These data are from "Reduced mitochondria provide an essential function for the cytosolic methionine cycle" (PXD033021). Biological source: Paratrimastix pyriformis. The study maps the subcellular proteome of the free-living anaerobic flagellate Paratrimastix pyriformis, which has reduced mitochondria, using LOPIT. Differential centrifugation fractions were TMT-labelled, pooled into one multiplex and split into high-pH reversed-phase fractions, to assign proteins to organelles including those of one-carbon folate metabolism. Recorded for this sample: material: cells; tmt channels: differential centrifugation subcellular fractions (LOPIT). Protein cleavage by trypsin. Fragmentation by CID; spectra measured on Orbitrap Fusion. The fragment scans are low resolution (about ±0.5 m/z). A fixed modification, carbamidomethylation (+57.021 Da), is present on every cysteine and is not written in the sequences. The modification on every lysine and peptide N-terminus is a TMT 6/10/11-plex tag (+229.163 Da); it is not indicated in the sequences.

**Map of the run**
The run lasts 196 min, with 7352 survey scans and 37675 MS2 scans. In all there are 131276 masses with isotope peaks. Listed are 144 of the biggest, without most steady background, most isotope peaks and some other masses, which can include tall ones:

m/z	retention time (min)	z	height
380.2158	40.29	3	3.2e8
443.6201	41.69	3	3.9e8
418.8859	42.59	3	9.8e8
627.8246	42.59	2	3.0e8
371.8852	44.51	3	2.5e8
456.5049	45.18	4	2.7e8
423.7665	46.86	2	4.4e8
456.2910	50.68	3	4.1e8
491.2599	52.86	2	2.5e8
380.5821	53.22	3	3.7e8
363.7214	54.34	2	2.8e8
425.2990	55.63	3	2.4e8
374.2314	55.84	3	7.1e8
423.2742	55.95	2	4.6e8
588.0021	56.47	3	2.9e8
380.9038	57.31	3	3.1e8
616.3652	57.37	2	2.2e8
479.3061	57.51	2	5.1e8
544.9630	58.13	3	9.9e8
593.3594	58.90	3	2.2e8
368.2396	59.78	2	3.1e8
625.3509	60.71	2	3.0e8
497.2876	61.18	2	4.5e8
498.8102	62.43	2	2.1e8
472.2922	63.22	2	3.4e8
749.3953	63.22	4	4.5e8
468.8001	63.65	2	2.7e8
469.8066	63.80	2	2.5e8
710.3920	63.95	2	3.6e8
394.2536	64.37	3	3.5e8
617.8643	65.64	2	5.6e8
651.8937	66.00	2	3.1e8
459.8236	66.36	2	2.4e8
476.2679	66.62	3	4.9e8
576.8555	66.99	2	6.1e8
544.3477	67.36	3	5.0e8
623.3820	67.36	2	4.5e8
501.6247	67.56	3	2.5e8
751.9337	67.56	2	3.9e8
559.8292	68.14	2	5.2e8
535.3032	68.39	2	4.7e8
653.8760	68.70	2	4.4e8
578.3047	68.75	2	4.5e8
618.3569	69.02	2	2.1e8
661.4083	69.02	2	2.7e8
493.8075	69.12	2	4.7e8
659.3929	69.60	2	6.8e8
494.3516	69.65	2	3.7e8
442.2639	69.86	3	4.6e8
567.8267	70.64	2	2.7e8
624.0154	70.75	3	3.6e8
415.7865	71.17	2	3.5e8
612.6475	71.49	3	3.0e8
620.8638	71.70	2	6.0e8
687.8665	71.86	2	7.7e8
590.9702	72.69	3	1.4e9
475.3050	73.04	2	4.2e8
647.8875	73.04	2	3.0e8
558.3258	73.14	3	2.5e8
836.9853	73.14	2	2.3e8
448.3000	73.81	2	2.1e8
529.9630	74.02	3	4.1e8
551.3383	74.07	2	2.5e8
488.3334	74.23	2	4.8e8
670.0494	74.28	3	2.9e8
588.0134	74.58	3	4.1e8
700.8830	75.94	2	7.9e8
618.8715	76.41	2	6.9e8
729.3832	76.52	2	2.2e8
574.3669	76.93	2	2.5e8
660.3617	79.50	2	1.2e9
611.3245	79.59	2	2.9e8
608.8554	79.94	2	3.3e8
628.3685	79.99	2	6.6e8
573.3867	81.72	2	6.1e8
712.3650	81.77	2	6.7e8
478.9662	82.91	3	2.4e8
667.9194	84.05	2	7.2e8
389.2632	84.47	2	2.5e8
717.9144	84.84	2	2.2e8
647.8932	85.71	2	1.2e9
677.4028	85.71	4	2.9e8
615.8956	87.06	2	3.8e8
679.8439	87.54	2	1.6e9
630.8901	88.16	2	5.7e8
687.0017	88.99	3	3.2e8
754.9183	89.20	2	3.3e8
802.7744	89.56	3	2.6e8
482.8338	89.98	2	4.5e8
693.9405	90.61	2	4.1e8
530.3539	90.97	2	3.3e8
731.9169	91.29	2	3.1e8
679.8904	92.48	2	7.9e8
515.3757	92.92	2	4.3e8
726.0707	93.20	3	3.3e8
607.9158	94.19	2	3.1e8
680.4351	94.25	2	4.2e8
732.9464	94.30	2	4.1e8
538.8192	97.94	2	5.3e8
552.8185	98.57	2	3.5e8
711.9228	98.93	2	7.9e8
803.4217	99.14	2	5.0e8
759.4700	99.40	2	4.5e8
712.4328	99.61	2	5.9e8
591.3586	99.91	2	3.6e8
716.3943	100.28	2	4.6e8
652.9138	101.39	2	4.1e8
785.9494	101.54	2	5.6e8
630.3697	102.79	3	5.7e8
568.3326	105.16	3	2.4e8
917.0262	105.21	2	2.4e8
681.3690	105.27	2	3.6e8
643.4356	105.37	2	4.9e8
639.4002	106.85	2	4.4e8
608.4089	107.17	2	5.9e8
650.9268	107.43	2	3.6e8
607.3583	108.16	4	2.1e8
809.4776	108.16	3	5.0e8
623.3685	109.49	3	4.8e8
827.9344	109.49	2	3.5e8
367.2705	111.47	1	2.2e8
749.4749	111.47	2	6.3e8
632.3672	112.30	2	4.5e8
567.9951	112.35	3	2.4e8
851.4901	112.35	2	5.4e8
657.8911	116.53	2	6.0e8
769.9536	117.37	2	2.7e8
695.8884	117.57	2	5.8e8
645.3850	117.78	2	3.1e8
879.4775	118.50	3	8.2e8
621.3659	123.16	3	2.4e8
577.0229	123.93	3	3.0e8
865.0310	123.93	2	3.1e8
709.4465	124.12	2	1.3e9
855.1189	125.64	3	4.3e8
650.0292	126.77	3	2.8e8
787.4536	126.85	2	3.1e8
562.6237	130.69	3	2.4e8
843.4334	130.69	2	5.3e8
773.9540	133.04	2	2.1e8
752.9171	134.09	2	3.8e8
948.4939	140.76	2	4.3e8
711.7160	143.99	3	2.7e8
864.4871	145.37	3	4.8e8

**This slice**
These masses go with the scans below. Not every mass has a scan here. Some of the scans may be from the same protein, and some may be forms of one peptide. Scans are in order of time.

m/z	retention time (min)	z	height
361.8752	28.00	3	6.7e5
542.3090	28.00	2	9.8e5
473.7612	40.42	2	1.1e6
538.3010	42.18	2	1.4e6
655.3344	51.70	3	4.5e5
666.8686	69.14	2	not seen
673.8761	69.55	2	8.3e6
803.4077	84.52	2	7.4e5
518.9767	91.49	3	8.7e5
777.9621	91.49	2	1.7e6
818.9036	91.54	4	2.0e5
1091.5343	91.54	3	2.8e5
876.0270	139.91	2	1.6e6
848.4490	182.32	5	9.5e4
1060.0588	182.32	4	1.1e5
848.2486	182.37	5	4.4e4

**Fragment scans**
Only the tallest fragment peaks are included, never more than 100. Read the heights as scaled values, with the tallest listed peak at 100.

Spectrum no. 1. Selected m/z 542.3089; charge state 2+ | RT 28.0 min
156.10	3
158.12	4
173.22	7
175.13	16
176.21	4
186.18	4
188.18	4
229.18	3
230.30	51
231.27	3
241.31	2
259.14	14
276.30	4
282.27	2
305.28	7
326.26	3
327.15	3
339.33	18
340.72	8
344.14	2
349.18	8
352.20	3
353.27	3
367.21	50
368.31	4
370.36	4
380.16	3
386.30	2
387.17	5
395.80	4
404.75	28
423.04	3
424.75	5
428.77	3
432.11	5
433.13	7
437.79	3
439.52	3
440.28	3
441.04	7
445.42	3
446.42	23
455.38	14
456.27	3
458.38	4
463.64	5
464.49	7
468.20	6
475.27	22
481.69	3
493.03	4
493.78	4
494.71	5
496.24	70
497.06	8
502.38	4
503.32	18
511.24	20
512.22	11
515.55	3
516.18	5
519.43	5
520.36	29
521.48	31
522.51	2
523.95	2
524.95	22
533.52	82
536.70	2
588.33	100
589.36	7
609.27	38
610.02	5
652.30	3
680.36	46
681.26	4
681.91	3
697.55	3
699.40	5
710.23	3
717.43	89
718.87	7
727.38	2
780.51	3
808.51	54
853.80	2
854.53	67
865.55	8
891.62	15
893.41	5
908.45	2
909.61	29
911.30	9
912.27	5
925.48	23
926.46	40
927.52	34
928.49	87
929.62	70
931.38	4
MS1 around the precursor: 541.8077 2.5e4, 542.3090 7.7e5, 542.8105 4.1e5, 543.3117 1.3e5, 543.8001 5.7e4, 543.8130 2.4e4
Fragment annotation: {"588.33": "y5", "717.43": "y6", "533.52": "precursor-H2O^2", "496.24": "b2", "808.51": "b5", "367.21": "b1", "680.36": "b4", "609.27": "b3", "909.61": "b6", "404.75": "b5^2", "475.27": "y4", "339.33": "a1", "175.13": "y1", "259.14": "y2-NH3", "455.38": "b6^2", "497.06": "b2 isotope", "589.36": "y5 isotope", "468.20": "a2", "387.17": "y3-NH3", "699.40": "y6-H2O", "276.30": "y2", "681.26": "b4 isotope", "158.12": "y1-NH3", "368.31": "b1 isotope"}
Possible peptides:
#1 HELAQTR, probability 99%
Protein: a variant or close relative of TRAF-type domain-containing protein (PAPYR_12312, A0ABQ8U6N4)

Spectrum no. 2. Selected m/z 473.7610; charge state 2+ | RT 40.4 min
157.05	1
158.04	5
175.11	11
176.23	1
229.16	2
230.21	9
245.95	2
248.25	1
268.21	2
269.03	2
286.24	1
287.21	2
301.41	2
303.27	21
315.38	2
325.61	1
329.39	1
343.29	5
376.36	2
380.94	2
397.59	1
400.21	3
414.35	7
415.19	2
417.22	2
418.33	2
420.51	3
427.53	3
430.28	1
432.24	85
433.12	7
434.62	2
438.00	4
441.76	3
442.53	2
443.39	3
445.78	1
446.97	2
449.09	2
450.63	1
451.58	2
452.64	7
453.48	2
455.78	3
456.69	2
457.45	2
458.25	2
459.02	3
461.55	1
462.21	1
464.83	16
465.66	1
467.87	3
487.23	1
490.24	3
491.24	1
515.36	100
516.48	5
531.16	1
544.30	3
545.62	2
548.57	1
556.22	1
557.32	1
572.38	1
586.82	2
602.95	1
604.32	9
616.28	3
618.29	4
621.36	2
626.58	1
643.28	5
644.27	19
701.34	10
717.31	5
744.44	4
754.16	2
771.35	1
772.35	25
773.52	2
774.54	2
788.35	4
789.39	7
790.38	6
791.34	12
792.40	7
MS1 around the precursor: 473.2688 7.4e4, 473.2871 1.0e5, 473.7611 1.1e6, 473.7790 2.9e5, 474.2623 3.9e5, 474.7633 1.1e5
Fragment annotation: {"515.36": "b3", "432.24": "y4", "772.35": "b6", "303.27": "y3", "644.27": "b4", "464.83": "precursor-H2O^2", "175.11": "y1", "701.34": "b5", "604.32": "y6", "433.12": "y4 isotope", "516.48": "b3 isotope", "343.29": "b1", "744.44": "a6", "400.21": "b2", "229.16": "y2-NH3", "773.52": "b6 isotope"}
Possible peptides:
#1 IGDEGAR, probability 90%
Protein: TRAF-type domain-containing protein (PAPYR_12312, A0ABQ8U6N4)

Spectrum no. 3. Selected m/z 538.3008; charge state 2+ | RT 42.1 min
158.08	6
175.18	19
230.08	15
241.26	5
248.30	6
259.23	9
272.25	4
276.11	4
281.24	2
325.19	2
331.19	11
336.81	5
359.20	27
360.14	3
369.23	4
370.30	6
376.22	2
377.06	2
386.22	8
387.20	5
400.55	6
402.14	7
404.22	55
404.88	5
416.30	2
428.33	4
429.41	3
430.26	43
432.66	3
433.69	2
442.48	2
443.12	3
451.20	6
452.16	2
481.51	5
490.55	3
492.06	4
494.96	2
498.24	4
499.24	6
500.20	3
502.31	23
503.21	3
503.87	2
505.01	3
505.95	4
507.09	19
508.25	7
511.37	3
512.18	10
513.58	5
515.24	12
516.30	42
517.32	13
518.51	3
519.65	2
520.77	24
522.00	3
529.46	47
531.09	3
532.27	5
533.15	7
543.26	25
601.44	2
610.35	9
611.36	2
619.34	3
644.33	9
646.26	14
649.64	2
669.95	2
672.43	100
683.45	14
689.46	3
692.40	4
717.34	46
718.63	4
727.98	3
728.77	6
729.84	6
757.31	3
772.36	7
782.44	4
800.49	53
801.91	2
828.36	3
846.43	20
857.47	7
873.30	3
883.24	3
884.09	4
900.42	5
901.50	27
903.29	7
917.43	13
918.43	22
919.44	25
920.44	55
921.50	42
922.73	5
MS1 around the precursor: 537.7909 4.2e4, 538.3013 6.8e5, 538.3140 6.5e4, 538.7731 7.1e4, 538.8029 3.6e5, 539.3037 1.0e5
Fragment annotation: {"672.43": "b4", "404.22": "y3", "800.49": "b5", "529.46": "precursor-H2O^2", "717.34": "y6", "430.26": "b2", "359.20": "b1", "901.50": "b6", "543.26": "b3", "175.18": "y1", "646.26": "y5", "515.24": "a3 or y4-H2O", "331.19": "a1", "259.23": "y2-NH3", "386.22": "y3-H2O", "276.11": "y2", "782.44": "b5-H2O", "360.14": "b1 isotope"}
Possible peptides:
#1 EALEQTR, probability 99%
Protein: TRAF-type domain-containing protein (PAPYR_12312, A0ABQ8U6N4)

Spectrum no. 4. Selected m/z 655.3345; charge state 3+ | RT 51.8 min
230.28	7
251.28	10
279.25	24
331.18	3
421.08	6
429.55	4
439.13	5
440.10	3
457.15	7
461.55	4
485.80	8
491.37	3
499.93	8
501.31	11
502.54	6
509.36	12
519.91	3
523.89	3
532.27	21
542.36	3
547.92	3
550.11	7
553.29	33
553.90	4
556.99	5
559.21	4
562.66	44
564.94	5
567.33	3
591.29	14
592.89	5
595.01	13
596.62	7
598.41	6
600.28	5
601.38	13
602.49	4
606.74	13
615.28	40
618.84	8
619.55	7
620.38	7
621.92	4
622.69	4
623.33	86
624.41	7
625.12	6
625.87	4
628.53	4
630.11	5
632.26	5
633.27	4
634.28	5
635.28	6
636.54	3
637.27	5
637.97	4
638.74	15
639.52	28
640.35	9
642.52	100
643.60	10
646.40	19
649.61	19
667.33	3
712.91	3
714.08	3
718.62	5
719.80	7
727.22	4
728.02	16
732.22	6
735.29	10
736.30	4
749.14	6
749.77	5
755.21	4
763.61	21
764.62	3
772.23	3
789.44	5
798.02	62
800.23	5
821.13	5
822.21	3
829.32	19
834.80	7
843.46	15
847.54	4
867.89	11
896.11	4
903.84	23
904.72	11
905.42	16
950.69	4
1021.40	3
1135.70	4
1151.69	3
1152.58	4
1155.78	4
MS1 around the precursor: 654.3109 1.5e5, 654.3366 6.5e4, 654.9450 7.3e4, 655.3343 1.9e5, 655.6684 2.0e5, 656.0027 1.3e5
Fragment annotation: {"562.66": "b10^3", "615.28": "b6^2", "279.25": "y2", "763.61": "b9^2", "649.61": "precursor-H2O^3", "728.02": "b8^2", "843.46": "b10^2", "509.36": "b9^3", "501.31": "b2", "735.29": "y6", "251.28": "b2^2", "439.13": "y3", "736.30": "y6 isotope"}
Possible peptides:
#1 RDCPNKPQACPY, probability 99%
Protein: TRAF-type domain-containing protein (PAPYR_12312, A0ABQ8U6N4)

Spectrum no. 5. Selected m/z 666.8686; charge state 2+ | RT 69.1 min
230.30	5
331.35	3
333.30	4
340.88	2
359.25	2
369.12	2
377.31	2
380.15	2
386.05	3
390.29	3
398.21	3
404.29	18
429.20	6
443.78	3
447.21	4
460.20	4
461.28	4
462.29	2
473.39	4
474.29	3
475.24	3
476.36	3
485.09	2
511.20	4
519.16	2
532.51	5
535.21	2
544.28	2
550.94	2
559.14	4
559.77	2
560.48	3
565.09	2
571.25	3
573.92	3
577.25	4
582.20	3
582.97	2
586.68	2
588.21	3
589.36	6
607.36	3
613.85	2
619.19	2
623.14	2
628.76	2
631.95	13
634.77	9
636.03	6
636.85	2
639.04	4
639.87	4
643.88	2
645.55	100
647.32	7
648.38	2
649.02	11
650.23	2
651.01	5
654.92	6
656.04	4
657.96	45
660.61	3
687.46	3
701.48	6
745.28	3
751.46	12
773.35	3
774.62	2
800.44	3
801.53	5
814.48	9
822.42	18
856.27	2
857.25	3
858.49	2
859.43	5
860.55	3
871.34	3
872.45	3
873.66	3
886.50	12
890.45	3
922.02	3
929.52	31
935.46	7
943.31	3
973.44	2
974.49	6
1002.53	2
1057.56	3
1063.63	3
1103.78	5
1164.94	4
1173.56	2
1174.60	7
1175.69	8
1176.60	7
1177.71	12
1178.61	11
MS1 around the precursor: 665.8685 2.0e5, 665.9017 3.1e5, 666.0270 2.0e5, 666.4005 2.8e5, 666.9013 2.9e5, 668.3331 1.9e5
Fragment annotation: {"657.96": "precursor-H2O^2", "929.52": "b6", "404.29": "y3", "814.48": "b5", "701.48": "b4", "460.20": "b2", "331.35": "b1", "1057.56": "b7", "571.25": "b3-NH3", "588.21": "b3"}
Possible peptides:
#1 TEQLLDQTR, probability 85%
Protein: a variant or close relative of TRAF-type domain-containing protein (PAPYR_12312, A0ABQ8U6N4)

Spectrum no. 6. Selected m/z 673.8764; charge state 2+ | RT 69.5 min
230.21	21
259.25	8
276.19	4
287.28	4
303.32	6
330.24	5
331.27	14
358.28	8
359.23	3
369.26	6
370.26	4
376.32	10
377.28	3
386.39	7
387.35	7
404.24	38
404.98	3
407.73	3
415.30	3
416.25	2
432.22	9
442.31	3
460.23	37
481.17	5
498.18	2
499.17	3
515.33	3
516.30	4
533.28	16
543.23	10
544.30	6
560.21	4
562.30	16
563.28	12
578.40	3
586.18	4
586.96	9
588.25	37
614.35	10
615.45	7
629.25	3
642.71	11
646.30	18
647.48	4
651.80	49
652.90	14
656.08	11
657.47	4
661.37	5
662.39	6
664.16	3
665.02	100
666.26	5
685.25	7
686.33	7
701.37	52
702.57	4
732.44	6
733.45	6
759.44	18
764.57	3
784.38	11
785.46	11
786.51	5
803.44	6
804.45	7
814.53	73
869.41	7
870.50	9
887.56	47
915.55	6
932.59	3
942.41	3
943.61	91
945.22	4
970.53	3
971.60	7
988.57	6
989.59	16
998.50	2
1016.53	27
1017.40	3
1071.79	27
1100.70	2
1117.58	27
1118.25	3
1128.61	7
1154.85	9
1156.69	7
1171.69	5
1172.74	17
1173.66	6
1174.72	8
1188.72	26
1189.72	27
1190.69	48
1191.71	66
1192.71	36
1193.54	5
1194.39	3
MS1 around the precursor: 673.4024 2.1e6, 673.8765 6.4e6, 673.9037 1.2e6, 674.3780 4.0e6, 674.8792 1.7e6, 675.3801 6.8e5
Fragment annotation: {"665.02": "precursor-H2O^2", "943.61": "b6", "814.53": "b5", "701.37": "b4", "887.56": "y7", "404.24": "y3", "588.25": "b3", "460.23": "b2", "1016.53": "y8", "646.30": "y5", "759.44": "y6", "1172.74": "b8", "533.28": "y4", "331.27": "b1", "870.50": "y7-NH3", "432.22": "a2", "869.41": "y7-H2O", "915.55": "a6", "1173.66": "b8 isotope", "303.32": "a1", "516.30": "y4-NH3", "276.19": "y2", "647.48": "y5 isotope", "442.31": "b2-H2O", "515.33": "y4-H2O", "1017.40": "y8 isotope", "998.50": "y8-H2O"}
Possible peptides:
#1 TEQLLEQTR, probability 99%
Protein: TRAF-type domain-containing protein (PAPYR_12312, A0ABQ8U6N4)

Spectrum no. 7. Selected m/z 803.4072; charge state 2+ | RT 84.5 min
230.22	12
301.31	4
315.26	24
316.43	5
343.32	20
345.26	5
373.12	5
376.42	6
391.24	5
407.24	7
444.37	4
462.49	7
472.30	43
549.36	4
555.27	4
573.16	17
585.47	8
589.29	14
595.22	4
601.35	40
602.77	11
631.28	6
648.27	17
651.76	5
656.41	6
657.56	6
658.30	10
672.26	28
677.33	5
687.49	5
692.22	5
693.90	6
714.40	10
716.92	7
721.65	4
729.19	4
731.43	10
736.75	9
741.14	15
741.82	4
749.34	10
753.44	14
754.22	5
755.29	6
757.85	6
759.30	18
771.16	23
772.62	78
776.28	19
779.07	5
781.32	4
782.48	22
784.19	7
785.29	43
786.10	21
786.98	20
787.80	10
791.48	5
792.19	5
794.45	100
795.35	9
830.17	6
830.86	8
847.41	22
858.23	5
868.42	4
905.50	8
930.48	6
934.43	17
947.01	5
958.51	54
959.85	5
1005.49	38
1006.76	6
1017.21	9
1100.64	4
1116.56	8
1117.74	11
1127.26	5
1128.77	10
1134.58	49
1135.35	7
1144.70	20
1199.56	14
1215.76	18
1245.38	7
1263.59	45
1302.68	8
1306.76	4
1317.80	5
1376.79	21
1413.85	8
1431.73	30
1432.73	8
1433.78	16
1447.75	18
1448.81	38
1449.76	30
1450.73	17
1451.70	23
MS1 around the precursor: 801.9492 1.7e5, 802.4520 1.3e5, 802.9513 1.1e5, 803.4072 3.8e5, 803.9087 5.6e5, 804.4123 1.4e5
Fragment annotation: {"794.45": "precursor-H2O^2", "958.51": "b7", "1134.58": "y10", "1263.59": "y11", "472.30": "b2", "601.35": "b3", "1005.49": "y9", "1431.73": "b11", "672.26": "b4", "315.26": "a1", "847.41": "y7", "343.32": "b1", "1144.70": "b8", "776.28": "y6", "1215.76": "b9", "759.30": "b5 or y6-NH3", "648.27": "y5", "934.43": "y8", "731.43": "a5", "1302.68": "b10", "1432.73": "b11 isotope", "1413.85": "b11-H2O", "631.28": "y5-NH3", "930.48": "a7", "391.24": "y3", "373.12": "y3-H2O", "444.37": "a2"}
Possible peptides:
#1 LEEASAQWASER, probability 99%
Protein: Centriolar satellite-associated tubulin polyglutamylase complex regulator 1 (PAPYR_6504, A0ABQ8UI17)

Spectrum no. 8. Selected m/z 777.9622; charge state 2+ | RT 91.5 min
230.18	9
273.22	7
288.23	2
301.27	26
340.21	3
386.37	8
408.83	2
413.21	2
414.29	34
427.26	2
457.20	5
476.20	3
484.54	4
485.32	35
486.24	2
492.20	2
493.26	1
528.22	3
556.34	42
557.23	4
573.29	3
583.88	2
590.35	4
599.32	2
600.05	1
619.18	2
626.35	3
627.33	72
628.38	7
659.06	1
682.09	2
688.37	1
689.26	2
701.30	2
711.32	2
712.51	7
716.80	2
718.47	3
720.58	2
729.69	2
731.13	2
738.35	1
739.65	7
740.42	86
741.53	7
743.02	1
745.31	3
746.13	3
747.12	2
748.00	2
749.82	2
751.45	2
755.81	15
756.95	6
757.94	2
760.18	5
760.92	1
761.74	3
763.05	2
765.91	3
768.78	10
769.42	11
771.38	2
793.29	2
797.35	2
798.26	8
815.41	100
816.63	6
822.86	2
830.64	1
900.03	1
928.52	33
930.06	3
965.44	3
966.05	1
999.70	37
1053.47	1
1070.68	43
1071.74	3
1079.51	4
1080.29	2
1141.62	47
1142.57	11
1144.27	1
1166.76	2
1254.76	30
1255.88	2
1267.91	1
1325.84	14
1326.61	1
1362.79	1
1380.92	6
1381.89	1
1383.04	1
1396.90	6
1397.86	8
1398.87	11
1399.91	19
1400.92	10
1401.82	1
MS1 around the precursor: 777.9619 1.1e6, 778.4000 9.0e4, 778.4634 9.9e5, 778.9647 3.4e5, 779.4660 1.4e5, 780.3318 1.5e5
Fragment annotation: {"815.41": "y7", "740.42": "b6", "627.33": "b5", "1141.62": "y11", "1070.68": "y10", "556.34": "b4", "999.70": "y9", "485.32": "b3", "414.29": "b2", "928.52": "y8", "1254.76": "y12", "301.27": "b1", "1142.57": "y11 isotope", "768.78": "precursor-H2O^2", "386.37": "a2", "273.22": "a1", "712.51": "a6", "741.53": "b6 isotope", "628.38": "b5 isotope", "1380.92": "b12", "1079.51": "b9", "590.35": "y5", "557.23": "b4 isotope", "476.20": "y4", "1071.74": "y10 isotope", "718.47": "y6", "573.29": "y5-NH3", "1255.88": "y12 isotope", "599.32": "a5", "1166.76": "b10", "701.30": "y6-NH3", "486.24": "b3 isotope", "288.23": "y2", "1381.89": "b12 isotope"}
Possible peptides:
#1 ALAAALPQNSTLR, probability 99%
Protein: TRAF-type domain-containing protein (PAPYR_12312, A0ABQ8U6N4)

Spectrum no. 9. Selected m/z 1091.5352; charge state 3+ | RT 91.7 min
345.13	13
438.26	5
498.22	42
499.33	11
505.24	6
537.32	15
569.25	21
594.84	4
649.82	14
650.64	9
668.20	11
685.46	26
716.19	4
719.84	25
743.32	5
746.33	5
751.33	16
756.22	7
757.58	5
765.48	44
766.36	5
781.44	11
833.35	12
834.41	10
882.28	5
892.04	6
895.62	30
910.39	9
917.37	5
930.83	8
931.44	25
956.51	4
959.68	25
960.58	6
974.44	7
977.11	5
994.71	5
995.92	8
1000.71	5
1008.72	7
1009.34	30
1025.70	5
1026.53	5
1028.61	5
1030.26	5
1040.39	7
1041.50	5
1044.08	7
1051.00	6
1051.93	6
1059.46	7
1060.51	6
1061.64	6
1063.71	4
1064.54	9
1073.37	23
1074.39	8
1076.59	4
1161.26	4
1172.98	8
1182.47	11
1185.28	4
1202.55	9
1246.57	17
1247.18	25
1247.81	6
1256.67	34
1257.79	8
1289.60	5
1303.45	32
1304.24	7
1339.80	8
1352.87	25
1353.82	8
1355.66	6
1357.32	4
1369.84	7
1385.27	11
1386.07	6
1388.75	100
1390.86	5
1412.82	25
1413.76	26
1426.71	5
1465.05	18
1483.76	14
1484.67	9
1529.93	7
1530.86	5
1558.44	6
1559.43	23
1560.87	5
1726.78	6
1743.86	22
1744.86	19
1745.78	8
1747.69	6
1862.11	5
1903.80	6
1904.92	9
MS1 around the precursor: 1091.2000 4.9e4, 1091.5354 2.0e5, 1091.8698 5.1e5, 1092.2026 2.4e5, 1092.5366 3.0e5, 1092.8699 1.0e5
Fragment annotation: {"765.48": "b9^2", "498.22": "y4", "1256.67": "y11", "1303.45": "b19^2", "895.62": "b11^2", "1009.34": "b14^2", "1413.76": "y13 isotope", "685.46": "b8^2", "959.68": "b13^2", "1352.87": "b20^2", "1412.82": "y13", "931.44": "b12^2", "1073.37": "b5", "1743.86": "y16", "569.25": "y5", "1744.86": "y16 isotope", "1465.05": "y24^2", "1246.57": "b18^2", "537.32": "b5^2", "1483.76": "y14", "649.82": "b7^2", "345.13": "b1", "781.44": "y7", "668.20": "y6", "1182.47": "b17^2 or y10-NH3", "499.33": "y4 isotope", "1484.67": "y14 isotope", "910.39": "y8", "1172.98": "b17-H2O^2", "1257.79": "y11 isotope", "1074.39": "b5 isotope", "1369.84": "b8", "1529.93": "b9", "505.24": "b2", "1726.78": "y16-NH3", "1051.93": "y19^2", "1903.80": "y17", "1355.66": "y12", "1530.86": "b9 isotope", "716.19": "b4"}
Possible peptides:
#1 DCPNKPQACPYAGVGCEELVAPPER, probability 99%
Protein: TRAF-type domain-containing protein (PAPYR_12312, A0ABQ8U6N4)

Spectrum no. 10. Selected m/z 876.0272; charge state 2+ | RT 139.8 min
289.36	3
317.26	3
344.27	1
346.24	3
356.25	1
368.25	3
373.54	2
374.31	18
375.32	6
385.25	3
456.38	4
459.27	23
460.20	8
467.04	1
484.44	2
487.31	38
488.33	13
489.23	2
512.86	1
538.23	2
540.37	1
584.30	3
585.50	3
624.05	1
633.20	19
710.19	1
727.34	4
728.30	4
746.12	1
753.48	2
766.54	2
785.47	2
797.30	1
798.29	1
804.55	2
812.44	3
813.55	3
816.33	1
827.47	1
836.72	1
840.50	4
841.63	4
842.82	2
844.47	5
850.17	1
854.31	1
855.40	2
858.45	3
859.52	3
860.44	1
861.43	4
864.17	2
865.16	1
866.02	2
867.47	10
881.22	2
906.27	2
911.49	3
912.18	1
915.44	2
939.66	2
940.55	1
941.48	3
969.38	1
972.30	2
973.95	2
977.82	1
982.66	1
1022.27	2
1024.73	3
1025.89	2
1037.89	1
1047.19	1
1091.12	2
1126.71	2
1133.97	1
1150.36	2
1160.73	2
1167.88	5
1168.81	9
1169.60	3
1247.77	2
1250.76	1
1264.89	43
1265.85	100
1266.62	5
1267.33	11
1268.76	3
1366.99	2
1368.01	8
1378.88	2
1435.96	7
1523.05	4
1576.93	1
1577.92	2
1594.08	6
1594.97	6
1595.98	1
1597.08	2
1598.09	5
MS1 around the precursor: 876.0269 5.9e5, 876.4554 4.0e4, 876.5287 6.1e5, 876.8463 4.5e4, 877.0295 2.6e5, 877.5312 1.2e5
Fragment annotation: {"1264.89": "y12", "487.31": "b3", "459.27": "a3", "633.20": "y12^2", "374.31": "b2", "488.33": "b3 isotope", "1168.81": "b10", "1435.96": "a13", "375.32": "b2 isotope", "1167.88": "y11", "840.50": "y8", "812.44": "b6", "317.26": "b1", "1024.73": "b8", "346.24": "a2", "368.25": "y3-NH3", "385.25": "y3", "911.49": "b7", "289.36": "a1", "1366.99": "b12", "1025.89": "b8 isotope", "1247.77": "y12-NH3"}
Possible peptides:
#1 SGLPPMVLGSVVPLR, probability 99%
Protein: Uncharacterized protein (PAPYR_8391, A0ABQ8UEX9)

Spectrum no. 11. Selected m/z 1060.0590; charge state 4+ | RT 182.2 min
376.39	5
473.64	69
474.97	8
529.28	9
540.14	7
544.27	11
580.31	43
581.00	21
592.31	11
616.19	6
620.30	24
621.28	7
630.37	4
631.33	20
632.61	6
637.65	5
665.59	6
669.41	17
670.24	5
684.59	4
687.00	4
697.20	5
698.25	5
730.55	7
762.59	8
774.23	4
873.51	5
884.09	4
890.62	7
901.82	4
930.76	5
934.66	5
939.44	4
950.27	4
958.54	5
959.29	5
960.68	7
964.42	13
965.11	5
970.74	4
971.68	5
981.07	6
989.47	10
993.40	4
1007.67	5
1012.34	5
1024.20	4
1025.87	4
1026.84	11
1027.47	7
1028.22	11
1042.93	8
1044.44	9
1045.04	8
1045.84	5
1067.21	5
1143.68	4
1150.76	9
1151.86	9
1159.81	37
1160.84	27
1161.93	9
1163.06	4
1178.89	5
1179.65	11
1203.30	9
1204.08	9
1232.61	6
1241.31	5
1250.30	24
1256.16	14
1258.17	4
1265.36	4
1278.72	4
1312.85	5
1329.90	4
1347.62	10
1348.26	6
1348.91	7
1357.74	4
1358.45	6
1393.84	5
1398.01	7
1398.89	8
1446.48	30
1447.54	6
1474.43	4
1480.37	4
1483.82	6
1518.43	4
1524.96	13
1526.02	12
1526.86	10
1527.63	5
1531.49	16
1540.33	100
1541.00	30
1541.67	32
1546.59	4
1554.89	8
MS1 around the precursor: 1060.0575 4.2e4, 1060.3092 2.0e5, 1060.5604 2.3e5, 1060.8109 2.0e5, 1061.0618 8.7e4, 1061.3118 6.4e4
Fragment annotation: {"473.64": "y2", "580.31": "y9^2", "1159.81": "y9", "1160.84": "y9 isotope", "620.30": "b4", "631.33": "y4", "1524.96": "b12", "1526.02": "b12 isotope", "544.27": "y3", "592.31": "a4", "1347.62": "b24^2", "1150.76": "y20^2", "1045.04": "y18^2", "730.55": "y5", "621.28": "b4 isotope", "376.39": "y1", "1393.84": "b11", "934.66": "y7", "1329.90": "y11", "1278.72": "b10", "1480.37": "y27^2"}
Possible peptides:
#1 GFSVPFTLAEDMPASSALVCNAQATLGIPQGFVSAPK, probability 90%
Protein: Uncharacterized protein (PAPYR_8391, A0ABQ8UEX9)

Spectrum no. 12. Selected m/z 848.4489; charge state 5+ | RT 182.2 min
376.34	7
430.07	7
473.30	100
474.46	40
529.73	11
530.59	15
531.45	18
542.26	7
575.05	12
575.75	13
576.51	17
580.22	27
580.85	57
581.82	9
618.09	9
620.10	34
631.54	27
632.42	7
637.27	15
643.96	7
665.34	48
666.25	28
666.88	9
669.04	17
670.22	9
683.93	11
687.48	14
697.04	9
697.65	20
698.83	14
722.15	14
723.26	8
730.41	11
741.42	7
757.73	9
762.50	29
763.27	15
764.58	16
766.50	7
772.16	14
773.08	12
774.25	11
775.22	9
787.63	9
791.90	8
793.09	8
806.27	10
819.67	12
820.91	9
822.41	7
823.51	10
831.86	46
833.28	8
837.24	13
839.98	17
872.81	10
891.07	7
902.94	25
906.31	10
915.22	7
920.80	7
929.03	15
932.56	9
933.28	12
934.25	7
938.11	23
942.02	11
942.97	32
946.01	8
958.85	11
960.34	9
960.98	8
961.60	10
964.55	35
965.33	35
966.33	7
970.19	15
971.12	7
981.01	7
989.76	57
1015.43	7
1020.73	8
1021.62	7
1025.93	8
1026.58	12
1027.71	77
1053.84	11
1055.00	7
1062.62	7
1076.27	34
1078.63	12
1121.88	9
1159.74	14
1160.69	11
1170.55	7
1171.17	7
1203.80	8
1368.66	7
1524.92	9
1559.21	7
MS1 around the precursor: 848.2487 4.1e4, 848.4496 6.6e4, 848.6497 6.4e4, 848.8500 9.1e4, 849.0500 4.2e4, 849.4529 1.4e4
Fragment annotation: {"473.30": "y2", "665.34": "y11^2", "474.46": "y2 isotope", "965.33": "b7", "964.55": "y17^2", "620.10": "b4", "580.22": "y9^2", "1159.74": "y9", "1078.63": "b8", "730.41": "y5", "1160.69": "y9 isotope", "1025.93": "b18^2", "966.33": "b7 isotope", "1062.62": "y8", "376.34": "y1"}
Possible peptides:
#1 GFSVPFTLAEDMPASSALVCNAQATLGIPQGFVSAPK at M+1, probability 90%
Protein: Uncharacterized protein (PAPYR_8391, A0ABQ8UEX9)

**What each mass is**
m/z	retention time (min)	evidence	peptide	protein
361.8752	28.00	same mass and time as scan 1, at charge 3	HELAQTR	a variant or close relative of TRAF-type domain-containing protein (A0ABQ8U6N4)
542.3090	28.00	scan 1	HELAQTR	a variant or close relative of TRAF-type domain-containing protein (A0ABQ8U6N4)
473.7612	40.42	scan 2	IGDEGAR	TRAF-type domain-containing protein (A0ABQ8U6N4)
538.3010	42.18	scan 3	EALEQTR	TRAF-type domain-containing protein (A0ABQ8U6N4)
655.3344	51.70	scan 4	RDCPNKPQACPY	TRAF-type domain-containing protein (A0ABQ8U6N4)
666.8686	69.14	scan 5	TEQLLDQTR	a variant or close relative of TRAF-type domain-containing protein (A0ABQ8U6N4)
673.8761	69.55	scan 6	TEQLLEQTR	TRAF-type domain-containing protein (A0ABQ8U6N4)
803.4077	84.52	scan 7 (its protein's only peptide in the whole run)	LEEASAQWASER	Centriolar satellite-associated tubulin polyglutamylase complex regulator 1 (A0ABQ8UI17) (rests on one peptide)
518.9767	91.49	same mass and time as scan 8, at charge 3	ALAAALPQNSTLR	TRAF-type domain-containing protein (A0ABQ8U6N4)
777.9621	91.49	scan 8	ALAAALPQNSTLR	TRAF-type domain-containing protein (A0ABQ8U6N4)
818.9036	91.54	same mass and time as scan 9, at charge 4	DCPNKPQACPYAGVGCEELVAPPER	TRAF-type domain-containing protein (A0ABQ8U6N4)
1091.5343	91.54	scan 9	DCPNKPQACPYAGVGCEELVAPPER	TRAF-type domain-containing protein (A0ABQ8U6N4)
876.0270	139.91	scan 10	SGLPPMVLGSVVPLR	Uncharacterized protein (A0ABQ8UEX9)
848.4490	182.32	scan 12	GFSVPFTLAEDMPASSALVCNAQATLGIPQGFVSAPK at M+1	Uncharacterized protein (A0ABQ8UEX9)
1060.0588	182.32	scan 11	GFSVPFTLAEDMPASSALVCNAQATLGIPQGFVSAPK	Uncharacterized protein (A0ABQ8UEX9)
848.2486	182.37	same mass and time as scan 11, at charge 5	GFSVPFTLAEDMPASSALVCNAQATLGIPQGFVSAPK	Uncharacterized protein (A0ABQ8UEX9)

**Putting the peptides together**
- Scans 1, 2, 3, 4, 5, 6, 8 and 9: 8 peptides of TRAF-type domain-containing protein (PAPYR_12312, A0ABQ8U6N4) or of its close relatives.
- Scans 10, 11 and 12: 2 peptides of Uncharacterized protein (PAPYR_8391, A0ABQ8UEX9). These scans cover residues 686-700 and 793-829 of its 1061 residues.